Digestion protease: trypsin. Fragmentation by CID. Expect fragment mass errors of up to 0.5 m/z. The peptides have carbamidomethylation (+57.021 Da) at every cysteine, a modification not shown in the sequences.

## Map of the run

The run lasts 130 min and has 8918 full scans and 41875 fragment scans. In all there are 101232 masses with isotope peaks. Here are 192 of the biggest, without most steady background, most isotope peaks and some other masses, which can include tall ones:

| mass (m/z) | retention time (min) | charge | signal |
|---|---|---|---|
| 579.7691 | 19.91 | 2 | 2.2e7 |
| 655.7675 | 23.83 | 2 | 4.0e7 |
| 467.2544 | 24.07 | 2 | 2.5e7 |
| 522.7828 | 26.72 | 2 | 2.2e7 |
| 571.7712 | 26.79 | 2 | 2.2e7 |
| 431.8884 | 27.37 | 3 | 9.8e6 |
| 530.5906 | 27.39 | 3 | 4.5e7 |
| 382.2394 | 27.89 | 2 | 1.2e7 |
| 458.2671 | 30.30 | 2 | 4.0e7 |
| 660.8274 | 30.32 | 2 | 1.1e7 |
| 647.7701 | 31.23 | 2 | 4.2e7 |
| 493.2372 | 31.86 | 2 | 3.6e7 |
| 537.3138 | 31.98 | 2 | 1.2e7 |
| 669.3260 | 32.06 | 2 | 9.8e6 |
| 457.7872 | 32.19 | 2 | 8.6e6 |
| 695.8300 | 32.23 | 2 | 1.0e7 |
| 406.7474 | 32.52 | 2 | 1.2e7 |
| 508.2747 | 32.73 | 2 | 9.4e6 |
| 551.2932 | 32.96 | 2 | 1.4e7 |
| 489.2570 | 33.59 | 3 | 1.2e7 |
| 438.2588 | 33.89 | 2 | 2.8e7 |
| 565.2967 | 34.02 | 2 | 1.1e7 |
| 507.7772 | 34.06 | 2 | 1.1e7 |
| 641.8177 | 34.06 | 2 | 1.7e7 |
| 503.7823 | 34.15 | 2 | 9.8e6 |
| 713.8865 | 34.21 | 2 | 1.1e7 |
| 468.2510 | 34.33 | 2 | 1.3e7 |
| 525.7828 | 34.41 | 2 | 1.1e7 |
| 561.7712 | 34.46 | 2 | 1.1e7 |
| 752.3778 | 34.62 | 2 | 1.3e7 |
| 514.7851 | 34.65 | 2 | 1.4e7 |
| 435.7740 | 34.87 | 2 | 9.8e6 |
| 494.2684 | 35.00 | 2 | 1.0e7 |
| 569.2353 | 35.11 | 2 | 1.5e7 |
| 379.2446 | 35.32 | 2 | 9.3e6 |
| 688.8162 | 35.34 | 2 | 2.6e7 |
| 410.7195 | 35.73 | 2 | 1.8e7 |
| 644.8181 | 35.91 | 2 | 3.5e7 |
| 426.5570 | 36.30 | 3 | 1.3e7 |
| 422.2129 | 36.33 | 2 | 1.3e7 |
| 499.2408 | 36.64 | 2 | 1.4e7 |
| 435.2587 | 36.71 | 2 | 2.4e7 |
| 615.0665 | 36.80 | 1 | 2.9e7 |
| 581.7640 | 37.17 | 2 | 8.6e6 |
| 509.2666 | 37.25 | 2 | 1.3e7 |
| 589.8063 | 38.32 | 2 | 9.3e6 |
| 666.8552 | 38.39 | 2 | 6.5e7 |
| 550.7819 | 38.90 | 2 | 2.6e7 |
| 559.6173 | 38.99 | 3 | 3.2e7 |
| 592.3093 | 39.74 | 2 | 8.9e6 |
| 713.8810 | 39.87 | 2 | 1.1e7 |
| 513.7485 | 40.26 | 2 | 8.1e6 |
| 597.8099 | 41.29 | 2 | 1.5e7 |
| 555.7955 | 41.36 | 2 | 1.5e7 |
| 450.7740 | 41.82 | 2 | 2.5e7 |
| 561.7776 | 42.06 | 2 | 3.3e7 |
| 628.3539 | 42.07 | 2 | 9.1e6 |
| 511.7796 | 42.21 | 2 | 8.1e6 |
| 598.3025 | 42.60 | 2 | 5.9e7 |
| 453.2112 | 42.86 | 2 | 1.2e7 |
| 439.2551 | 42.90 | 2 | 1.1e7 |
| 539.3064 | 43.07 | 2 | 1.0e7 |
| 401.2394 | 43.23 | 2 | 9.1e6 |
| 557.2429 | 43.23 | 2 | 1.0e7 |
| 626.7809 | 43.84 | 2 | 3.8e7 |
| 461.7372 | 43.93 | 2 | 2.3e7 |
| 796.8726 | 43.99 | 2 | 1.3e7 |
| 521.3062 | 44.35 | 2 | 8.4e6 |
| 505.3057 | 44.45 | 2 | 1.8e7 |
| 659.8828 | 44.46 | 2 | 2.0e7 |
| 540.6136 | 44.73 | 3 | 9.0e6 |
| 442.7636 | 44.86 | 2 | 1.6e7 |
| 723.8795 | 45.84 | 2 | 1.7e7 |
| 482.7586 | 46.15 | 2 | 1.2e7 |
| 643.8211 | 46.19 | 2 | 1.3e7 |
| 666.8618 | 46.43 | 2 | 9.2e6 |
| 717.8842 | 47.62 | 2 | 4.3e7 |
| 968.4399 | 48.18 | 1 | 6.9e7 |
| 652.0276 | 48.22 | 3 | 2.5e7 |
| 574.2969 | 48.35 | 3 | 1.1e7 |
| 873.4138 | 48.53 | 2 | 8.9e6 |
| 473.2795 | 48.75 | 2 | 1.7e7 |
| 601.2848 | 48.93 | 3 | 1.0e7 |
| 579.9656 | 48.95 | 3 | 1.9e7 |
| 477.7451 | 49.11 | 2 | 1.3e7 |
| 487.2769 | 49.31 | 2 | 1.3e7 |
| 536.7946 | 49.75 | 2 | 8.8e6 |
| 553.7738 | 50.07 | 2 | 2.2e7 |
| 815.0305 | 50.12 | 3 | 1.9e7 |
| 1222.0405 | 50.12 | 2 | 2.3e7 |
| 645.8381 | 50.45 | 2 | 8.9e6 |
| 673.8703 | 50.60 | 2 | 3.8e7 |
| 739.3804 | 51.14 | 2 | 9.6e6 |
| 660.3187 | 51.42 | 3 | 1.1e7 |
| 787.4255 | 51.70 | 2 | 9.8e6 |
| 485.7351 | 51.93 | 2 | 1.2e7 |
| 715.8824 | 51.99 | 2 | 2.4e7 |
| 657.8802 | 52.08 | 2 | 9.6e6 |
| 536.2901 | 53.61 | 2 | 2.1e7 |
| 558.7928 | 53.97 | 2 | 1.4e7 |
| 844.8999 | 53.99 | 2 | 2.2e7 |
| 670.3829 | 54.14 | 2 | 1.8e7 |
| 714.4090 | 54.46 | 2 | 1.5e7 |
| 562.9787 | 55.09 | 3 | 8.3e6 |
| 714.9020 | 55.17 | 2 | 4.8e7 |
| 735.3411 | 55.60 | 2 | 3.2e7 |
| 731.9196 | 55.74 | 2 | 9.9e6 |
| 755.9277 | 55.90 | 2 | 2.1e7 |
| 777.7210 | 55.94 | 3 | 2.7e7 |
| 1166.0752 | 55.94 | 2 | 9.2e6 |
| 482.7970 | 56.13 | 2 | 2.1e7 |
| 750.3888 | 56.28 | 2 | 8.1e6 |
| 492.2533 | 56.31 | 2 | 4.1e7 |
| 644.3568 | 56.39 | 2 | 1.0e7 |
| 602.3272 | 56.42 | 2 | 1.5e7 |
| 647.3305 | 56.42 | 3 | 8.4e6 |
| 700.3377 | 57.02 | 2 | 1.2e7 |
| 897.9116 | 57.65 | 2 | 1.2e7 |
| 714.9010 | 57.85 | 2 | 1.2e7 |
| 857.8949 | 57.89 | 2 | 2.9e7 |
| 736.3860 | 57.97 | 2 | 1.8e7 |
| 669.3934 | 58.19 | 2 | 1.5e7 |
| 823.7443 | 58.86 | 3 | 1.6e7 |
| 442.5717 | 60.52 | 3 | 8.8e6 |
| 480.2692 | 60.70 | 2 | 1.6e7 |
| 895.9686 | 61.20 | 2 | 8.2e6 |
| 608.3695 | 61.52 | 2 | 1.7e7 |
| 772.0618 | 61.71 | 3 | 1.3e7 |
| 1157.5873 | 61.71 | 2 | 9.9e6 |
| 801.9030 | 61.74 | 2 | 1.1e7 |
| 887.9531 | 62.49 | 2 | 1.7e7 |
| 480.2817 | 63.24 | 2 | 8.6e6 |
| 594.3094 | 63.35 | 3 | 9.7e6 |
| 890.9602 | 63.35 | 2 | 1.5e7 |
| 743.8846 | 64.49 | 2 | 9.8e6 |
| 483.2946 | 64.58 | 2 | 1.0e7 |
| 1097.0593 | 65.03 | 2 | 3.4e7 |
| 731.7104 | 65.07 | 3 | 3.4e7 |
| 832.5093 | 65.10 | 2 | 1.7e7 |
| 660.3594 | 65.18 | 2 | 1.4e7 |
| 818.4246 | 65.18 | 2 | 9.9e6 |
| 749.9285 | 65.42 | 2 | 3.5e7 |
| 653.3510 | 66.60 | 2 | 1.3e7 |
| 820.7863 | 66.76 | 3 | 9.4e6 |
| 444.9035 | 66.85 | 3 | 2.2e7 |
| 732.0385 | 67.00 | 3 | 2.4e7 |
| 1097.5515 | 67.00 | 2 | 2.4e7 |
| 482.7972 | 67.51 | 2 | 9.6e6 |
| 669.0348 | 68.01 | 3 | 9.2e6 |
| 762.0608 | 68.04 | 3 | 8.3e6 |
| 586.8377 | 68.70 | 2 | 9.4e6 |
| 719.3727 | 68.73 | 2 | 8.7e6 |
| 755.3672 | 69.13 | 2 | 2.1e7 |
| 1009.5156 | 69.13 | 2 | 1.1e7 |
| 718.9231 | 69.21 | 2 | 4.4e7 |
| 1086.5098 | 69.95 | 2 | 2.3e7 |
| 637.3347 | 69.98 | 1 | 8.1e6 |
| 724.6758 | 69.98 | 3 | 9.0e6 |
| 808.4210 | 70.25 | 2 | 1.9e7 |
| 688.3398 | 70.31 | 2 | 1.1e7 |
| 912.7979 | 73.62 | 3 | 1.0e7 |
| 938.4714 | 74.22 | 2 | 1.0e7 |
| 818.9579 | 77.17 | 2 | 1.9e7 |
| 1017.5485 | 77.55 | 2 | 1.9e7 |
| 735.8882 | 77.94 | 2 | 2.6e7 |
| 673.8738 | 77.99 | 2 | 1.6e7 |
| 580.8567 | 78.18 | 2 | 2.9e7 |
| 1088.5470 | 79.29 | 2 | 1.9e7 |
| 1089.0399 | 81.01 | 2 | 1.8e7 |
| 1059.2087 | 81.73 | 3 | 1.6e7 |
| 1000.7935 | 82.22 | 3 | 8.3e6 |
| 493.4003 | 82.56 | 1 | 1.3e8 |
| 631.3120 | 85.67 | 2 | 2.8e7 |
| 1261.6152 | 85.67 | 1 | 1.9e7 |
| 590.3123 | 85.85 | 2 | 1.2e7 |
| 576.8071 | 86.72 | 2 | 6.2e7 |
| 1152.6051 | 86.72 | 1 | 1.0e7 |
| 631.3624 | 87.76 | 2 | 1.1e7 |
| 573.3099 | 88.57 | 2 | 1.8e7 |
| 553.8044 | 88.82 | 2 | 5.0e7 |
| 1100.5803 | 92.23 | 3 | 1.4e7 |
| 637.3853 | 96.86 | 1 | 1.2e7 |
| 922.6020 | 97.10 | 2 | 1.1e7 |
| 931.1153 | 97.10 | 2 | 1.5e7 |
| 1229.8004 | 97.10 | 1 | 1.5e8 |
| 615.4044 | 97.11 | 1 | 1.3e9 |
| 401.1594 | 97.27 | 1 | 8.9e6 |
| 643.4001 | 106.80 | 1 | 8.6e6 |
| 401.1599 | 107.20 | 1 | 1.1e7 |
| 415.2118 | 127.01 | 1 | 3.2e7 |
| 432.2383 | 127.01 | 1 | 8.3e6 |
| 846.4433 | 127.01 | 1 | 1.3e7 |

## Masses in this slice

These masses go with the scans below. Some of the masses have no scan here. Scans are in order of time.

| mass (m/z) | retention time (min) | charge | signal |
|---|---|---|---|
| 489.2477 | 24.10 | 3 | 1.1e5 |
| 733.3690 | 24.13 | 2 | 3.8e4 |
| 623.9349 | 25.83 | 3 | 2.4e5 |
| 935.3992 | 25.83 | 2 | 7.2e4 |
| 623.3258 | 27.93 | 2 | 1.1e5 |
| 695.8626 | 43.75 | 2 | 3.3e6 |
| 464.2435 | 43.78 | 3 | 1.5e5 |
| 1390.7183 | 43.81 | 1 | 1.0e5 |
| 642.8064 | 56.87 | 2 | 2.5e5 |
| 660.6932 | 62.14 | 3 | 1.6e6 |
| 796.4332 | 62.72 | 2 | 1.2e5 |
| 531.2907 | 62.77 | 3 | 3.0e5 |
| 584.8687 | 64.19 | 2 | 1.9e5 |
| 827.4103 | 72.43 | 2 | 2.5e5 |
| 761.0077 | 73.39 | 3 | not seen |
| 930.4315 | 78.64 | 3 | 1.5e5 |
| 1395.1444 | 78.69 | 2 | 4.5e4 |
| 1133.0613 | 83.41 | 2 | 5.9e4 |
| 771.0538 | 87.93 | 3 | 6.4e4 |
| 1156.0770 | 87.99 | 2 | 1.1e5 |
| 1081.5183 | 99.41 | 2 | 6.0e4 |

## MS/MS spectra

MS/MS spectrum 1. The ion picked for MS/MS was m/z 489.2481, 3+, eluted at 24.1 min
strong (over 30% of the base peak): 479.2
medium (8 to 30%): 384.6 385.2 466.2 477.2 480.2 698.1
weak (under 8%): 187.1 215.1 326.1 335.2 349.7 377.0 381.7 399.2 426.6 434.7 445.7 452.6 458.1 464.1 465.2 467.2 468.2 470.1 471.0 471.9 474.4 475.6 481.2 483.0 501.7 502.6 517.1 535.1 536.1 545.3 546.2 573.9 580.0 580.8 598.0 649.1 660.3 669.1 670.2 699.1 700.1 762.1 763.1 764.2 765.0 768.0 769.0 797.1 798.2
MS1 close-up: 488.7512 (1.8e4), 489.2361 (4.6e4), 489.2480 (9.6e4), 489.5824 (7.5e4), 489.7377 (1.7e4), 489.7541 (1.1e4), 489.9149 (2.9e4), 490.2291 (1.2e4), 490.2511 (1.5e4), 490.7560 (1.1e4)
Putative peptide: RPGDATAVYASTEK
Posterior probability: 99%
Alternatives: none in contention
Assignments: 377.0 (y3+ +TEK) | 464.1 (y4+ +S) | 535.1 (y5+ +A) | 698.1 (y6+ +Y) | 349.7 (y6++) | 797.1 (y7+ +V) | 399.2 (y7++) | 669.1 (b7+) | 335.2 (b7++) | 384.6 (b8++ +V) | 466.2 (b9++ +Y) | 501.7 (b10++ +A) | 545.3 (b11++ +S) | 479.2 (b5-H2O+) | 326.1 (b7-H2O++) | 465.2 (y4+ 13C) | 480.2 (b5-H2O+ 13C) | 536.1 (y5+ 13C) | 670.2 (b7+ 13C) | 699.1 (y6+ 13C) | 798.2 (y7+ 13C)

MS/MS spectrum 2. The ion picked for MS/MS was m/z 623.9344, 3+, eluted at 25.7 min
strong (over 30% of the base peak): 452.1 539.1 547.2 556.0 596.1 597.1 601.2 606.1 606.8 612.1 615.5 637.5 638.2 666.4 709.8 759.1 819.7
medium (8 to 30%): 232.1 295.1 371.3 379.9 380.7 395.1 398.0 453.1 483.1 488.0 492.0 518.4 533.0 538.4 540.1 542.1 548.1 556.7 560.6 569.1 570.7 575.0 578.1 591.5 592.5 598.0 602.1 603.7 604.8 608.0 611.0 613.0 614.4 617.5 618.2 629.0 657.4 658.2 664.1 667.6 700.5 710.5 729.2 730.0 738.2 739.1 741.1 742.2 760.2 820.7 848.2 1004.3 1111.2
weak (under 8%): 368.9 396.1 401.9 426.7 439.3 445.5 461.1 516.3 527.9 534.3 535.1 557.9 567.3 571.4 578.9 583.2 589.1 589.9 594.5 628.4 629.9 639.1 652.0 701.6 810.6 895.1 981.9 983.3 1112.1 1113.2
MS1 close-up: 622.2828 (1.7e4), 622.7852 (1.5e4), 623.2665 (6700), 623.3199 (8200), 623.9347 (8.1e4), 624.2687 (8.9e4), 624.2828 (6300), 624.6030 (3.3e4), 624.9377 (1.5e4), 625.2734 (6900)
Putative peptide: KNEYESSGSEYGSGYGR
Posterior probability: 99%
Alternatives: none in contention
Assignments: 232.1 (y2+ +GR) | 395.1 (y3+ +Y) | 452.1 (y4+ +G) | 539.1 (y5+ +S) | 596.1 (y6+ +G) | 759.1 (y7+ +Y) | 488.0 (y9++ +SE) | 560.6 (y11++ +SG) | 603.7 (y12++ +S) | 535.1 (b4+) | 664.1 (b5+ +E) | 895.1 (b8+ +SSG) | 1111.2 (b10+ +SE) | 556.0 (b10++) | 638.2 (b11++ +Y) | 666.4 (b12++ +G) | 709.8 (b13++ +S) | 738.2 (b14++ +G) | 819.7 (b15++ +Y) | 848.2 (b16++ +G) | 578.1 (y6-H2O+) | 547.2 (b10-H2O++) | 396.1 (y3+ 13C) | 453.1 (y4+ 13C) | 597.1 (y6+ 13C) | 760.2 (y7+ 13C) | 1112.1 (b10+ 13C)

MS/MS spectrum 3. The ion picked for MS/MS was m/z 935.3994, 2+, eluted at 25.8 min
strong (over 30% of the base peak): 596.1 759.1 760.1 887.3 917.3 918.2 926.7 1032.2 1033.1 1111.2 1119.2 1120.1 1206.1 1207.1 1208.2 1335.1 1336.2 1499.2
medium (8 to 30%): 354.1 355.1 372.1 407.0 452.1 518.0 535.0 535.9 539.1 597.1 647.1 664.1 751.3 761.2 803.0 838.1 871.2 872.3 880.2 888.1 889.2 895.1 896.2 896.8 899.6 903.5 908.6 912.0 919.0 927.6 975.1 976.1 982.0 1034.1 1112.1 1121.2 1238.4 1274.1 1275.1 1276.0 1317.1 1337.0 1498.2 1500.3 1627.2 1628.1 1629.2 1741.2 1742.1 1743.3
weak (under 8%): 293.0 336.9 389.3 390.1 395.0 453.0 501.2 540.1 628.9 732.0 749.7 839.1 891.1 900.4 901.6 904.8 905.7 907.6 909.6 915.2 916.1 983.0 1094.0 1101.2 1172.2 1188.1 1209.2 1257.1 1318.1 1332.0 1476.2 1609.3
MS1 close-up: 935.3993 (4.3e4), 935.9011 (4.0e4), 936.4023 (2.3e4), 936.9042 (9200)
Same neutral mass as scan 2, at another charge and at about the same time. Recurring here: scan 2's b5+, b8+, b10+, y3+, y4+, y5+, y6+ and y7+.
Putative peptide: KNEYESSGSEYGSGYGR
Posterior probability: 99%
Alternatives: none in contention
Assignments: 395.0 (y3+ +YGR) | 452.1 (y4+ +G) | 539.1 (y5+ +S) | 596.1 (y6+ +G) | 759.1 (y7+ +Y) | 888.1 (y8+ +E) | 975.1 (y9+ +S) | 1032.2 (y10+ +G) | 1119.2 (y11+ +S) | 1206.1 (y12+ +S) | 1335.1 (y13+ +E) | 749.7 (y14++ +Y) | 871.2 (y16++ +NE) | 535.0 (b4+) | 664.1 (b5+ +E) | 838.1 (b7+ +SS) | 895.1 (b8+ +G) | 982.0 (b9+ +S) | 1111.2 (b10+ +E) | 1274.1 (b11+ +Y) | 1101.2 (y11-H2O+) | 1188.1 (y12-H2O+) | 1609.3 (y15-H2O+) | 518.0 (b4-NH3+) | 647.1 (b5-NH3+) | 1094.0 (b10-NH3+) | 540.1 (y5+ 13C) | 597.1 (y6+ 13C) | 760.1 (y7+ 13C) | 839.1 (b7+ 13C) | 889.2 (y8+ 13C) | 896.2 (b8+ 13C) | 976.1 (y9+ 13C) | 983.0 (b9+ 13C) | 1033.1 (y10+ 13C) | 1112.1 (b10+ 13C) | 1120.1 (y11+ 13C) | 1207.1 (y12+ 13C) | 1336.2 (y13+ 13C)

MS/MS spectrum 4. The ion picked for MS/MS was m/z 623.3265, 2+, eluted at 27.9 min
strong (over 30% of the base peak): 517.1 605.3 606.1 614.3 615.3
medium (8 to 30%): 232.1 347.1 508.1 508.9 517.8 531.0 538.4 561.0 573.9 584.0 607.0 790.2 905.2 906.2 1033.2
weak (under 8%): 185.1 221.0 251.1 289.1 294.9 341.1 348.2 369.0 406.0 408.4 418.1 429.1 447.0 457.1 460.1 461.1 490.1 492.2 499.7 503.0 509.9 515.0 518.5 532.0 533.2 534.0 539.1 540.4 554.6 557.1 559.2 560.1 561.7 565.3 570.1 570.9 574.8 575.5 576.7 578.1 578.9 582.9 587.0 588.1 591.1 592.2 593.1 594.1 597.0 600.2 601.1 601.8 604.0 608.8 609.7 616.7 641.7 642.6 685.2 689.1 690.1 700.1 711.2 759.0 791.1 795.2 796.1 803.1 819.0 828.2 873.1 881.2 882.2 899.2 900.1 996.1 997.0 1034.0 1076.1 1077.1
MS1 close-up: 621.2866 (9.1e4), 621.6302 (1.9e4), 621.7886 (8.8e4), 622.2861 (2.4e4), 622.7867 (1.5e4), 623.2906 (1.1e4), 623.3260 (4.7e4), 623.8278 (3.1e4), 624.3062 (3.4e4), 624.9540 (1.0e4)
Putative peptide: VLQDTQTIDGR
Posterior probability: 99%
Alternatives: none in contention
Assignments: 232.1 (y2+ +GR) | 347.1 (y3+ +D) | 460.1 (y4+ +I) | 561.0 (y5+ +T) | 689.1 (y6+ +Q) | 790.2 (y7+ +T) | 905.2 (y8+ +D) | 1033.2 (y9+ +Q) | 517.1 (y9++) | 573.9 (y10++ +L) | 341.1 (b3+ +VLQ) | 557.1 (b5+ +DT) | 685.2 (b6+ +Q) | 899.2 (b8+ +TI) | 508.1 (y9-H2O++) | 539.1 (b5-H2O+) | 881.2 (b8-H2O+) | 614.3 (precursor-H2O++) | 690.1 (y6+ 13C) | 791.1 (y7+ 13C) | 906.2 (y8+ 13C)

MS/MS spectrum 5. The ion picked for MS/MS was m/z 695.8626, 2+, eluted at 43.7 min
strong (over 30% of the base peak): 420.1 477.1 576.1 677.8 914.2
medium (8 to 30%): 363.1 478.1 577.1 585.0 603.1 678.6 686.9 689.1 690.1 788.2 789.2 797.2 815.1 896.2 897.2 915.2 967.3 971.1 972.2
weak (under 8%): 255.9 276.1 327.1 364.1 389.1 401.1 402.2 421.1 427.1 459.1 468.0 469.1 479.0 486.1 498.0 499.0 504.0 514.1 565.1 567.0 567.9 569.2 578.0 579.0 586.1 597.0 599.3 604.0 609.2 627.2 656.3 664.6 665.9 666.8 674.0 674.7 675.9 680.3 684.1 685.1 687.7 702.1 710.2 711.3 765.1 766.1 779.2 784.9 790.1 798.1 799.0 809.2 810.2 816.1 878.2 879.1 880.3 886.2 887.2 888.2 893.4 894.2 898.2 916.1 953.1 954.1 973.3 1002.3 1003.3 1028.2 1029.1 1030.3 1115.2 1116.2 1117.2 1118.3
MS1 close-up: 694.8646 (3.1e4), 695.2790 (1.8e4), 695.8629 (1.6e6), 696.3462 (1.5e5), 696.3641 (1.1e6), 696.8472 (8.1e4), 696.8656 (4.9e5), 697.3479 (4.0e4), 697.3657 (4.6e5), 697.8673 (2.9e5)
Putative peptide: SSVDDVVLVGGSTR
Posterior probability: 99%
Alternatives: none in contention
Assignments: 276.1 (y2+ +TR) | 363.1 (y3+ +S) | 420.1 (y4+ +G) | 477.1 (y5+ +G) | 576.1 (y6+ +V) | 689.1 (y7+ +L) | 788.2 (y8+ +V) | 887.2 (y9+ +V) | 1002.3 (y10+ +D) | 389.1 (b4+) | 504.0 (b5+ +D) | 603.1 (b6+ +V) | 815.1 (b8+ +VL) | 914.2 (b9+ +V) | 971.1 (b10+ +G) | 1028.2 (b11+ +G) | 459.1 (y5-H2O+) | 486.1 (b5-H2O+) | 585.0 (b6-H2O+) | 684.1 (b7-H2O+) | 797.2 (b8-H2O+) | 896.2 (b9-H2O+) | 686.9 (precursor-H2O++) | 364.1 (y3+ 13C) | 421.1 (y4+ 13C) | 478.1 (y5+ 13C) | 577.1 (y6+ 13C) | 586.1 (b6-H2O+ 13C) | 604.0 (b6+ 13C) | 690.1 (y7+ 13C) | 798.1 (b8-H2O+ 13C) | 816.1 (b8+ 13C) | 888.2 (y9+ 13C) | 897.2 (b9-H2O+ 13C) | 915.2 (b9+ 13C) | 972.2 (b10+ 13C) | 1003.3 (y10+ 13C) | 1029.1 (b11+ 13C)

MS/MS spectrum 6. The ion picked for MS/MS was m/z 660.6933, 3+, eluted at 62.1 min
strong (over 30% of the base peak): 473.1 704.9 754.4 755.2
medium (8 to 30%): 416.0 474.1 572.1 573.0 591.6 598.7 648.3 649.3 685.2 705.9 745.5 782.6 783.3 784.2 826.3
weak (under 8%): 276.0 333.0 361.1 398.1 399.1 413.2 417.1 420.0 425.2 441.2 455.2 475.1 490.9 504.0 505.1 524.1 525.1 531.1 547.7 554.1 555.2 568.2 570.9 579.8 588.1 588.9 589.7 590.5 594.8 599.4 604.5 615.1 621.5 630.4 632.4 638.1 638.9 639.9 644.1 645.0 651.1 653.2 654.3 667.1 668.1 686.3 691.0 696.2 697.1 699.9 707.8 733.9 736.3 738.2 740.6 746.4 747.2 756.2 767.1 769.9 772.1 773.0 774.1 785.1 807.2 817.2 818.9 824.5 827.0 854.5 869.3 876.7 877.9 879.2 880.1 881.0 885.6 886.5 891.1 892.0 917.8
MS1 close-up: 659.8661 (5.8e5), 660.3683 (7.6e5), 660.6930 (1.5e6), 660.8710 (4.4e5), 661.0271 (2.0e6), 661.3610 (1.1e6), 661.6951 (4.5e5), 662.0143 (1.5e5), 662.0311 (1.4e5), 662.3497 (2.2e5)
Putative peptide: NEN(deam)GKEVPLTLVLVGPDGK
Posterior probability: 45%
Alternatives: N(deam)ENGKEVPLTLVLVGPDGK [25%]; none of these [30%]
Too few site-determining ions to place the modification firmly.
Assignments, taking the likeliest candidate: 473.1 (y5+) | 572.1 (y6+ +V) | 685.2 (y7+ +L) | 772.1 (b7+) | 869.3 (b8+ +P) | 598.7 (b11++ +LTL) | 648.3 (b12++ +V) | 704.9 (b13++ +L) | 754.4 (b14++ +V) | 745.5 (b14-H2O++) | 416.0 (y4+ or b4+) | 782.6 (b15++ or y15++) | 474.1 (y5+ 13C) | 686.3 (y7+ 13C)

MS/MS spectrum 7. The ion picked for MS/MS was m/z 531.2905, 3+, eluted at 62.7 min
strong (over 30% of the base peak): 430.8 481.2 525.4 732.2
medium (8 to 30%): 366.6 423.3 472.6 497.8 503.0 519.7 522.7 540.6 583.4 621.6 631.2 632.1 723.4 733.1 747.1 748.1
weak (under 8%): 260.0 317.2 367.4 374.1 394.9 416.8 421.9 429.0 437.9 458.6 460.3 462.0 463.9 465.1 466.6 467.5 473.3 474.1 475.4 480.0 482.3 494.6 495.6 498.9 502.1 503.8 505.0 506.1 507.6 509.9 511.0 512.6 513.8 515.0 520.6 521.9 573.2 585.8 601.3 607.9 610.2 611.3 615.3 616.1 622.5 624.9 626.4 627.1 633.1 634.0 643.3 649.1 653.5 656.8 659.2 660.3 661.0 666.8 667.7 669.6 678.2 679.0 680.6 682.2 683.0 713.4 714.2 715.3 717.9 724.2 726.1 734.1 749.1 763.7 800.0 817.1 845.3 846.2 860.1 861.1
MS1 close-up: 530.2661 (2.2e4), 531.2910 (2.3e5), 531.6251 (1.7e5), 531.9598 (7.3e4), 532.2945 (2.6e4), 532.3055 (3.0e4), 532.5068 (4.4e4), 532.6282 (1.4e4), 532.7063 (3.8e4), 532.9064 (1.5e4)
Putative peptide: KFEDLNLTEELLK
Posterior probability: 99%
Alternatives: none in contention
Assignments: 260.0 (y2+ +LK) | 631.2 (y5+ +EEL) | 366.6 (y6++ +T) | 845.3 (y7+ +L) | 423.3 (y7++) | 747.1 (b6+) | 430.8 (b7++ +L) | 481.2 (b8++ +T) | 503.0 (b4-NH3+) | 472.6 (b8-NH3++ or b8-H2O++) | 723.4 (b12++ or y12-H2O++) | 732.2 (y6+ or y12++) | 525.4 (precursor-H2O+++) | 632.1 (y5+ 13C) | 846.2 (y7+ 13C)

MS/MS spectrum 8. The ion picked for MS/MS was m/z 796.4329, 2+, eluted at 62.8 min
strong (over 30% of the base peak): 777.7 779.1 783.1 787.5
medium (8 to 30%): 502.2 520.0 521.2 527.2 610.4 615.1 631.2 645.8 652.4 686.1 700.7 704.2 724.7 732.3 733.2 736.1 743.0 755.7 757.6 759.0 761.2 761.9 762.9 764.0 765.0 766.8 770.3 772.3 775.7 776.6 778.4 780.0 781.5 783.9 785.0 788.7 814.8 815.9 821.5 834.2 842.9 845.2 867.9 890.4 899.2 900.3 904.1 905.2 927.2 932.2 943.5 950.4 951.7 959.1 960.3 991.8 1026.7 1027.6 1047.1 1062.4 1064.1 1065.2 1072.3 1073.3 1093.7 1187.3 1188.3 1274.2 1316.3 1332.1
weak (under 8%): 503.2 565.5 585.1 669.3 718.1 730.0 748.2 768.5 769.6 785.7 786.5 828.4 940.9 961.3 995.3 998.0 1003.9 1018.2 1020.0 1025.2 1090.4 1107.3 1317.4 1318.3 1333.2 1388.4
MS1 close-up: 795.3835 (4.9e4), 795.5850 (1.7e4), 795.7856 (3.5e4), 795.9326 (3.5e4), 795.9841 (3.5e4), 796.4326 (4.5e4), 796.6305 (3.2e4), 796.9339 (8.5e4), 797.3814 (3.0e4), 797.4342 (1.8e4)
Putative peptide: KFEDLNLTEELLK
Posterior probability: 99%
Alternatives: none in contention
Assignments: 502.2 (y4+) | 631.2 (y5+ +E) | 732.3 (y6+ +T) | 845.2 (y7+ +L) | 959.1 (y8+ +N) | 1187.3 (y10+ +DL) | 1316.3 (y11+ +E) | 520.0 (b4+) | 1090.4 (b9+) | 828.4 (y7-NH3+) | 615.1 (b5-H2O+) | 730.0 (b6-NH3+) | 1072.3 (y9+ or b9-H2O+) | 787.5 (precursor-H2O++) | 960.3 (y8+ 13C) | 1188.3 (y10+ 13C) | 1317.4 (y11+ 13C)

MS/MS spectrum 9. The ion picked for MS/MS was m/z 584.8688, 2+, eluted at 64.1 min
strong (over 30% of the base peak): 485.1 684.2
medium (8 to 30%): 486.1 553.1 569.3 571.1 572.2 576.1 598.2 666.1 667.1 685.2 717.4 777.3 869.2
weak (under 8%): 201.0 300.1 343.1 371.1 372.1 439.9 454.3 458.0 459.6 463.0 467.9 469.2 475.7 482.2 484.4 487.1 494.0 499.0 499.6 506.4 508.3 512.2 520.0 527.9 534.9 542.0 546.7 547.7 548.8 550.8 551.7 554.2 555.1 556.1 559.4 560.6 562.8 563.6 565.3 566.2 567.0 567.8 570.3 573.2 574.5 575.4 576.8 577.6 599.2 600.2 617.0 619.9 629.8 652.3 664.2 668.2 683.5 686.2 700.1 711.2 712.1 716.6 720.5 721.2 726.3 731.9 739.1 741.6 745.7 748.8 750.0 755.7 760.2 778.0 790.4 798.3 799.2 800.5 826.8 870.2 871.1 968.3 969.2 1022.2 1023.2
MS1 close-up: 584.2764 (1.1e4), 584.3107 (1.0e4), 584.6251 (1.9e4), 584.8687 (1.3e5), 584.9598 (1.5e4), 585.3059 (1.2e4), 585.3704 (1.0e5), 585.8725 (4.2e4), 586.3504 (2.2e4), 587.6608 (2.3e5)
Putative peptide: SLVASLLPLQK
Posterior probability: 99%
Alternatives: none in contention
Assignments: 485.1 (y4+) | 598.2 (y5+ +L) | 711.2 (y6+ +L) | 798.3 (y7+ +S) | 869.2 (y8+ +A) | 458.0 (b5+) | 571.1 (b6+ +L) | 684.2 (b7+ +L) | 553.1 (b6-H2O+) | 666.1 (b7-H2O+) | 486.1 (y4+ 13C) | 554.2 (b6-H2O+ 13C) | 599.2 (y5+ 13C) | 667.1 (b7-H2O+ 13C) | 685.2 (b7+ 13C) | 712.1 (y6+ 13C) | 799.2 (y7+ 13C) | 870.2 (y8+ 13C)

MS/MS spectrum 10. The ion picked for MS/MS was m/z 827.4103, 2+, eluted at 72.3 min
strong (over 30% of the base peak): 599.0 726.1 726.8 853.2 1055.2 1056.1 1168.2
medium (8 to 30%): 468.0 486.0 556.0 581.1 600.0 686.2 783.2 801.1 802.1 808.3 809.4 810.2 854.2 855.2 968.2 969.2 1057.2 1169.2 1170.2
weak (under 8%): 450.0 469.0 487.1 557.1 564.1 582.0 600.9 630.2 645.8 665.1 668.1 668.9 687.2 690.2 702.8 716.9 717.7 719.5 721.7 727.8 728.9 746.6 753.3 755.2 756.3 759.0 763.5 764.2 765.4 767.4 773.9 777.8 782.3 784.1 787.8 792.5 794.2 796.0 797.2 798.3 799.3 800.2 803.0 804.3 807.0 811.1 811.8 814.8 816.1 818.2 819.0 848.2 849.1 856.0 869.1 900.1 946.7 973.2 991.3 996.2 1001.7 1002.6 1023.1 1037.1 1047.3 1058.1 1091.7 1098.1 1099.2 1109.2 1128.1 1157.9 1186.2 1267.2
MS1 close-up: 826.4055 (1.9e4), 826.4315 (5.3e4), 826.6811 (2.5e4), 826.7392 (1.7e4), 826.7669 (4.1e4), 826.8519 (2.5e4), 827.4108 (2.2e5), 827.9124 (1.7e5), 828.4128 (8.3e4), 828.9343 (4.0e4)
Putative peptide: SDPSVLSDPSLSFFR
Posterior probability: 99%
Alternatives: none in contention
Assignments: 556.0 (y4+) | 853.2 (y7+ +PSL) | 968.2 (y8+ +D) | 1055.2 (y9+ +S) | 1168.2 (y10+ +L) | 726.8 (y13++ +PSV) | 486.0 (b5+) | 599.0 (b6+ +L) | 686.2 (b7+ +S) | 801.1 (b8+ +D) | 468.0 (b5-H2O+) | 581.1 (b6-H2O+) | 668.1 (b7-H2O+) | 783.2 (b8-H2O+) | 487.1 (b5+ 13C) | 557.1 (y4+ 13C) | 582.0 (b6-H2O+ 13C) | 600.0 (b6+ 13C) | 687.2 (b7+ 13C) | 802.1 (b8+ 13C) | 854.2 (y7+ 13C) | 1169.2 (y10+ 13C)

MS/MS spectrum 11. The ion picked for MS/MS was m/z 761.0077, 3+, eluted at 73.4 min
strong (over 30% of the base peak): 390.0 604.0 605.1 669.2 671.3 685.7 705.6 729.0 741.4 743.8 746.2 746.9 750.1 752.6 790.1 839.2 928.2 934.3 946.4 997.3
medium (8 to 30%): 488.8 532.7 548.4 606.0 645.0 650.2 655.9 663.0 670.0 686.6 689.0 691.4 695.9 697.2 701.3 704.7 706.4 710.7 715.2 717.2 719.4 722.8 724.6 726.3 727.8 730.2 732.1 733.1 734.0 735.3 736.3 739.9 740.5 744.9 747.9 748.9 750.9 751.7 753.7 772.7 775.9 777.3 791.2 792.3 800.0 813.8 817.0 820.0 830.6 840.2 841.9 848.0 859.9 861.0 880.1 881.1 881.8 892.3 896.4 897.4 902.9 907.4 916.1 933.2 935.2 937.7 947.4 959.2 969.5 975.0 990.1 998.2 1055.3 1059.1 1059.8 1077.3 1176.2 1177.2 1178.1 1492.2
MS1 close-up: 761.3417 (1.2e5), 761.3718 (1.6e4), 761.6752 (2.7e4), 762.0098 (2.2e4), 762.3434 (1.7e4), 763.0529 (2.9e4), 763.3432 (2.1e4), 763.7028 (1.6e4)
Putative peptide: LLM(ox)DDESLGWDEAWDVTNR
Posterior probability: 90%
Alternatives: none in contention
Assignments: 390.0 (y3+ +TNR) | 790.1 (y6+ +WDV) | 733.1 (b6+) | 933.2 (b8+ +SL) | 1176.2 (b10+ +GW) | 710.7 (b12++ +DE) | 746.2 (b13++ +A) | 946.4 (b16++ +WDV) | 997.3 (b17++ +T) | 604.0 (y5+ or b5+) | 839.2 (y14++ or b14++) | 990.1 (b9+ or y8+) | 791.2 (y6+ 13C)

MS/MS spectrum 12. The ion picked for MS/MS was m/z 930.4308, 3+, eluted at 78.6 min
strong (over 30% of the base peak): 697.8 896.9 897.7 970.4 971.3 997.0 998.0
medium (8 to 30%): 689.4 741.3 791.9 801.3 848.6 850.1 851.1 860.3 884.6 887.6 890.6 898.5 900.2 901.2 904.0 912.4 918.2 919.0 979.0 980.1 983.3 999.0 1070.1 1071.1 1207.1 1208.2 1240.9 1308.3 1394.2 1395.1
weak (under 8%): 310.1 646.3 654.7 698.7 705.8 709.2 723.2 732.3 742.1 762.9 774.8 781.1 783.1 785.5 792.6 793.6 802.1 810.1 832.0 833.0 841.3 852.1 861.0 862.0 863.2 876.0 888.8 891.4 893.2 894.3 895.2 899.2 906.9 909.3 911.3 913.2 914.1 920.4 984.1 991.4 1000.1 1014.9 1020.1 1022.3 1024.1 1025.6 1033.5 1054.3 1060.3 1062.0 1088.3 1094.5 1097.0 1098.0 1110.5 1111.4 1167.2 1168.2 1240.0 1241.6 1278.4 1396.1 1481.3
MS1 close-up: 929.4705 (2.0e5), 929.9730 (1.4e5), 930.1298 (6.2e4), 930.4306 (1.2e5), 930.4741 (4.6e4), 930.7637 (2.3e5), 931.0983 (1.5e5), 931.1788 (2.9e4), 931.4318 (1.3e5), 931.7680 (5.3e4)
Putative peptide: FEGQCEVFPITSPNISSDWDGIYK
Posterior probability: 99%
Alternatives: none in contention
Assignments: 781.1 (y6+) | 983.3 (y8+ +SD) | 1070.1 (y9+ +S) | 1394.2 (y12+ +PNI) | 697.8 (y12++) | 1481.3 (y13+ +S) | 741.3 (y13++) | 791.9 (y14++ +T) | 848.6 (y15++ +I) | 896.9 (y16++ +P) | 970.4 (y17++ +F) | 850.1 (b7+) | 997.0 (b8+ +F) | 1207.1 (b10+ +PI) | 1308.3 (b11+ +T) | 860.3 (b15++) | 904.0 (b16++ +S) | 1240.9 (b22++) | 832.0 (b7-H2O+) | 833.0 (b7-NH3+) | 979.0 (b8-H2O+) | 984.1 (y8+ 13C) | 998.0 (b8+ 13C) | 1071.1 (y9+ 13C) | 1208.2 (b10+ 13C) | 1395.1 (y12+ 13C)

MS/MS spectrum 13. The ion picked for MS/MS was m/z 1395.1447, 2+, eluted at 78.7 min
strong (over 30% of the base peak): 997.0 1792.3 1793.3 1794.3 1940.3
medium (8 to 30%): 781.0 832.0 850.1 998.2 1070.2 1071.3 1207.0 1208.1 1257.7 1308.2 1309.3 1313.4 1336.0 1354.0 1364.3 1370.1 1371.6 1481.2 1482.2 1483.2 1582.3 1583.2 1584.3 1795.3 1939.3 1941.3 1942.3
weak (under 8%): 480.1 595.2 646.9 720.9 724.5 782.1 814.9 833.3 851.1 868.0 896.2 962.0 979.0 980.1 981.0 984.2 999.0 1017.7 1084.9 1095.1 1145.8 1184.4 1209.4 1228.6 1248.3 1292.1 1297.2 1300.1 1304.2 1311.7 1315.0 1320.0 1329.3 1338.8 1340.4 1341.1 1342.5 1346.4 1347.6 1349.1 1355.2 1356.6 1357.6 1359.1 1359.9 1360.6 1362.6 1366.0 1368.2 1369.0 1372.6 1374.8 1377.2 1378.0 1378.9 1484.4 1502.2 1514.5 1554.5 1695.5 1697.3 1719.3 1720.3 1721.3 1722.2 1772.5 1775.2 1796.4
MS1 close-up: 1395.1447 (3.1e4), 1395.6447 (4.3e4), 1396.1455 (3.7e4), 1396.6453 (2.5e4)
The same neutral mass as scan 12, at another charge and at about the same time. Shared peaks include that scan's b7+, b8+, b11+, y6+ and y9+.
Putative peptide: FEGQCEVFPITSPNISSDWDGIYK
Posterior probability: 99%
Alternatives: none in contention
Assignments: 480.1 (y4+) | 595.2 (y5+ +D) | 781.0 (y6+ +W) | 896.2 (y7+ +D) | 1070.2 (y9+ +SS) | 1297.2 (y11+ +NI) | 1582.3 (y14+ +TSP) | 1695.5 (y15+ +I) | 850.1 (b7+) | 997.0 (b8+ +F) | 1308.2 (b11+ +PIT) | 832.0 (b7-H2O+) | 782.1 (y6+ 13C) | 851.1 (b7+ 13C) | 998.2 (b8+ 13C)

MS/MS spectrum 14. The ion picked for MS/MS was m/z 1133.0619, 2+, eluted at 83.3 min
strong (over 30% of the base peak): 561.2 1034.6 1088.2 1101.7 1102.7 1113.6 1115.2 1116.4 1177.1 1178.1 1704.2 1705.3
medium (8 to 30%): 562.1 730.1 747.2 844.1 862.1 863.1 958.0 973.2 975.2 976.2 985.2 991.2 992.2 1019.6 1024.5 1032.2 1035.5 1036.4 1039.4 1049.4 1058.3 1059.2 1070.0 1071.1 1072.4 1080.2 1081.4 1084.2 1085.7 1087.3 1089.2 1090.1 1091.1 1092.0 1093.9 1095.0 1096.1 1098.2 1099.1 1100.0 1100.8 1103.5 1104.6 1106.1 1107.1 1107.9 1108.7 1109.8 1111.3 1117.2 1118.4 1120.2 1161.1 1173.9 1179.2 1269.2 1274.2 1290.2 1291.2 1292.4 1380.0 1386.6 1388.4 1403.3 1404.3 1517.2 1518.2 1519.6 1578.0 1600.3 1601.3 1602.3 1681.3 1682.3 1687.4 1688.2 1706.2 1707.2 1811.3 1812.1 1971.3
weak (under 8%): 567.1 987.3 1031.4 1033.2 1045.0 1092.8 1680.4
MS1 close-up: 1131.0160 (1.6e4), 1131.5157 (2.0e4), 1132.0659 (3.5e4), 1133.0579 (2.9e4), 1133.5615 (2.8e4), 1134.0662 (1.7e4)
Putative peptide: unassigned

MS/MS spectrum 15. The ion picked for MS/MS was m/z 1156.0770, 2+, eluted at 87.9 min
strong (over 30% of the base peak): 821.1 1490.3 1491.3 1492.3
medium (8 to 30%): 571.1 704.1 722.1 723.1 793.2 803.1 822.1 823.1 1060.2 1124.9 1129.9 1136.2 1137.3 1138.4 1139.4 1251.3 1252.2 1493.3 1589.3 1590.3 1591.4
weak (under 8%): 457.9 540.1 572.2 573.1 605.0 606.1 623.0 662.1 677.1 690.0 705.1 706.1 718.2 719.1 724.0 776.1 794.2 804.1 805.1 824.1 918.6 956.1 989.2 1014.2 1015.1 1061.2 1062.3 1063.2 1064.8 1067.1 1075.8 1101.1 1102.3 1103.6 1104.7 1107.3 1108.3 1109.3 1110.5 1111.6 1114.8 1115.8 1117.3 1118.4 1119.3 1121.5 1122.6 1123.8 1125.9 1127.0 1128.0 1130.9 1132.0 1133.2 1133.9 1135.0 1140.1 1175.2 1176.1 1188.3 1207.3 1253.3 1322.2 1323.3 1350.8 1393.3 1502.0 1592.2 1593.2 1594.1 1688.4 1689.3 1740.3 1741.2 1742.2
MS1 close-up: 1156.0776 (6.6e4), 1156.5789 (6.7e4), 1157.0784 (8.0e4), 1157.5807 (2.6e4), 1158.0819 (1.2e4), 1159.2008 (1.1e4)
Putative peptide: SGAMEFVVPAADPSSFFPISVR
Posterior probability: 90%
Alternatives: none in contention
Assignments: 571.1 (y5+) | 718.2 (y6+ +F) | 1136.2 (y10+) | 1251.3 (y11+ +D) | 1393.3 (y13+ +AA) | 1490.3 (y14+ +P) | 623.0 (b6+) | 722.1 (b7+ +V) | 821.1 (b8+ +V) | 989.2 (b10+ +PA) | 1060.2 (b11+ +A) | 1175.2 (b12+ +D) | 457.9 (b5-H2O+) | 605.0 (b6-H2O+) | 704.1 (b7-H2O+) | 803.1 (b8-H2O+) | 793.2 (a8+) | 705.1 (b7-H2O+ 13C) | 723.1 (b7+ 13C) | 804.1 (b8-H2O+ 13C) | 822.1 (b8+ 13C) | 1061.2 (b11+ 13C) | 1137.3 (y10+ 13C) | 1176.1 (b12+ 13C) | 1252.2 (y11+ 13C)

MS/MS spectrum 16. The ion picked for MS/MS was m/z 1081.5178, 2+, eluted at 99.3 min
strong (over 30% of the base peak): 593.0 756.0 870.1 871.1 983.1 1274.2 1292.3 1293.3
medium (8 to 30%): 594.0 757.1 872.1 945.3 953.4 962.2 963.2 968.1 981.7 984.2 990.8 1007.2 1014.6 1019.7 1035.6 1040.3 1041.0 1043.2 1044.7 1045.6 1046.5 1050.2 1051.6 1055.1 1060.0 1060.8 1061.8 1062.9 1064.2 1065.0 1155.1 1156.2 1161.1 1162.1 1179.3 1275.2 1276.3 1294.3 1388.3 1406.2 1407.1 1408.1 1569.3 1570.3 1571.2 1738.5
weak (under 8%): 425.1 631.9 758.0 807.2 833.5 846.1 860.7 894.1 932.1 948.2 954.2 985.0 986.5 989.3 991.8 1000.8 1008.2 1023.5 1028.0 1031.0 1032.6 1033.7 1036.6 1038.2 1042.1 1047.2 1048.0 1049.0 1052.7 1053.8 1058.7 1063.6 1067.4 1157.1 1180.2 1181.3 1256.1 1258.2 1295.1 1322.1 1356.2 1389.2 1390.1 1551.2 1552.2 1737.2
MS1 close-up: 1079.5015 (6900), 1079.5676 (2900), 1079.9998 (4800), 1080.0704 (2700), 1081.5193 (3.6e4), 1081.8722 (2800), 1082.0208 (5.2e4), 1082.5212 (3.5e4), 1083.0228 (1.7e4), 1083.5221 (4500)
Putative peptide: LASCFLDSLATLNYPAWGY
Posterior probability: 60%
Alternatives: none of these [40%]
Assignments: 425.1 (y3+ +WGY) | 593.0 (y5+ +PA) | 756.0 (y6+ +Y) | 870.1 (y7+ +N) | 983.1 (y8+ +L) | 1155.1 (y10+ +AT) | 807.2 (b7+) | 894.1 (b8+ +S) | 1007.2 (b9+ +L) | 1179.3 (b11+ +AT) | 1292.3 (b12+ +L) | 1406.2 (b13+ +N) | 1067.4 (y9-NH3+) | 989.3 (b9-H2O+) | 1388.3 (b13-H2O+) | 594.0 (y5+ 13C) | 757.1 (y6+ 13C) | 871.1 (y7+ 13C) | 984.2 (y8+ 13C) | 1008.2 (b9+ 13C) | 1180.2 (b11+ 13C) | 1293.3 (b12+ 13C) | 1389.2 (b13-H2O+ 13C)

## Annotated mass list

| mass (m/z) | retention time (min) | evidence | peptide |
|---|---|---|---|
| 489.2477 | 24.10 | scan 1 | RPGDATAVYASTEK |
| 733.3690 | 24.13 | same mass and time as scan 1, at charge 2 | RPGDATAVYASTEK |
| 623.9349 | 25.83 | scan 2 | KNEYESSGSEYGSGYGR |
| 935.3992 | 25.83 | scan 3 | KNEYESSGSEYGSGYGR |
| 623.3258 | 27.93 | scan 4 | VLQDTQTIDGR |
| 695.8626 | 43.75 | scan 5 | SSVDDVVLVGGSTR |
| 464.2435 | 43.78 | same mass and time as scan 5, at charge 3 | SSVDDVVLVGGSTR |
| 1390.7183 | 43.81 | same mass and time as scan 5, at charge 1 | SSVDDVVLVGGSTR |
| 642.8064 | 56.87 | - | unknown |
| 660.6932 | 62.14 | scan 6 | NEN(deam)GKEVPLTLVLVGPDGK (only a guess) |
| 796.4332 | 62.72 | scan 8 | KFEDLNLTEELLK |
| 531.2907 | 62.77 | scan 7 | KFEDLNLTEELLK |
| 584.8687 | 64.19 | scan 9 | SLVASLLPLQK |
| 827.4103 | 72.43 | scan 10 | SDPSVLSDPSLSFFR |
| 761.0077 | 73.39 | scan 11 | LLM(ox)DDESLGWDEAWDVTNR |
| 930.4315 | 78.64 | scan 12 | FEGQCEVFPITSPNISSDWDGIYK |
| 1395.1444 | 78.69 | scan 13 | FEGQCEVFPITSPNISSDWDGIYK |
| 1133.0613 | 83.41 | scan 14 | unknown |
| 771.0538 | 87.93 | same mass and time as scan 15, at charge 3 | SGAMEFVVPAADPSSFFPISVR |
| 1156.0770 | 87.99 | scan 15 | SGAMEFVVPAADPSSFFPISVR |
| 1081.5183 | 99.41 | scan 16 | LASCFLDSLATLNYPAWGY (uncertain) |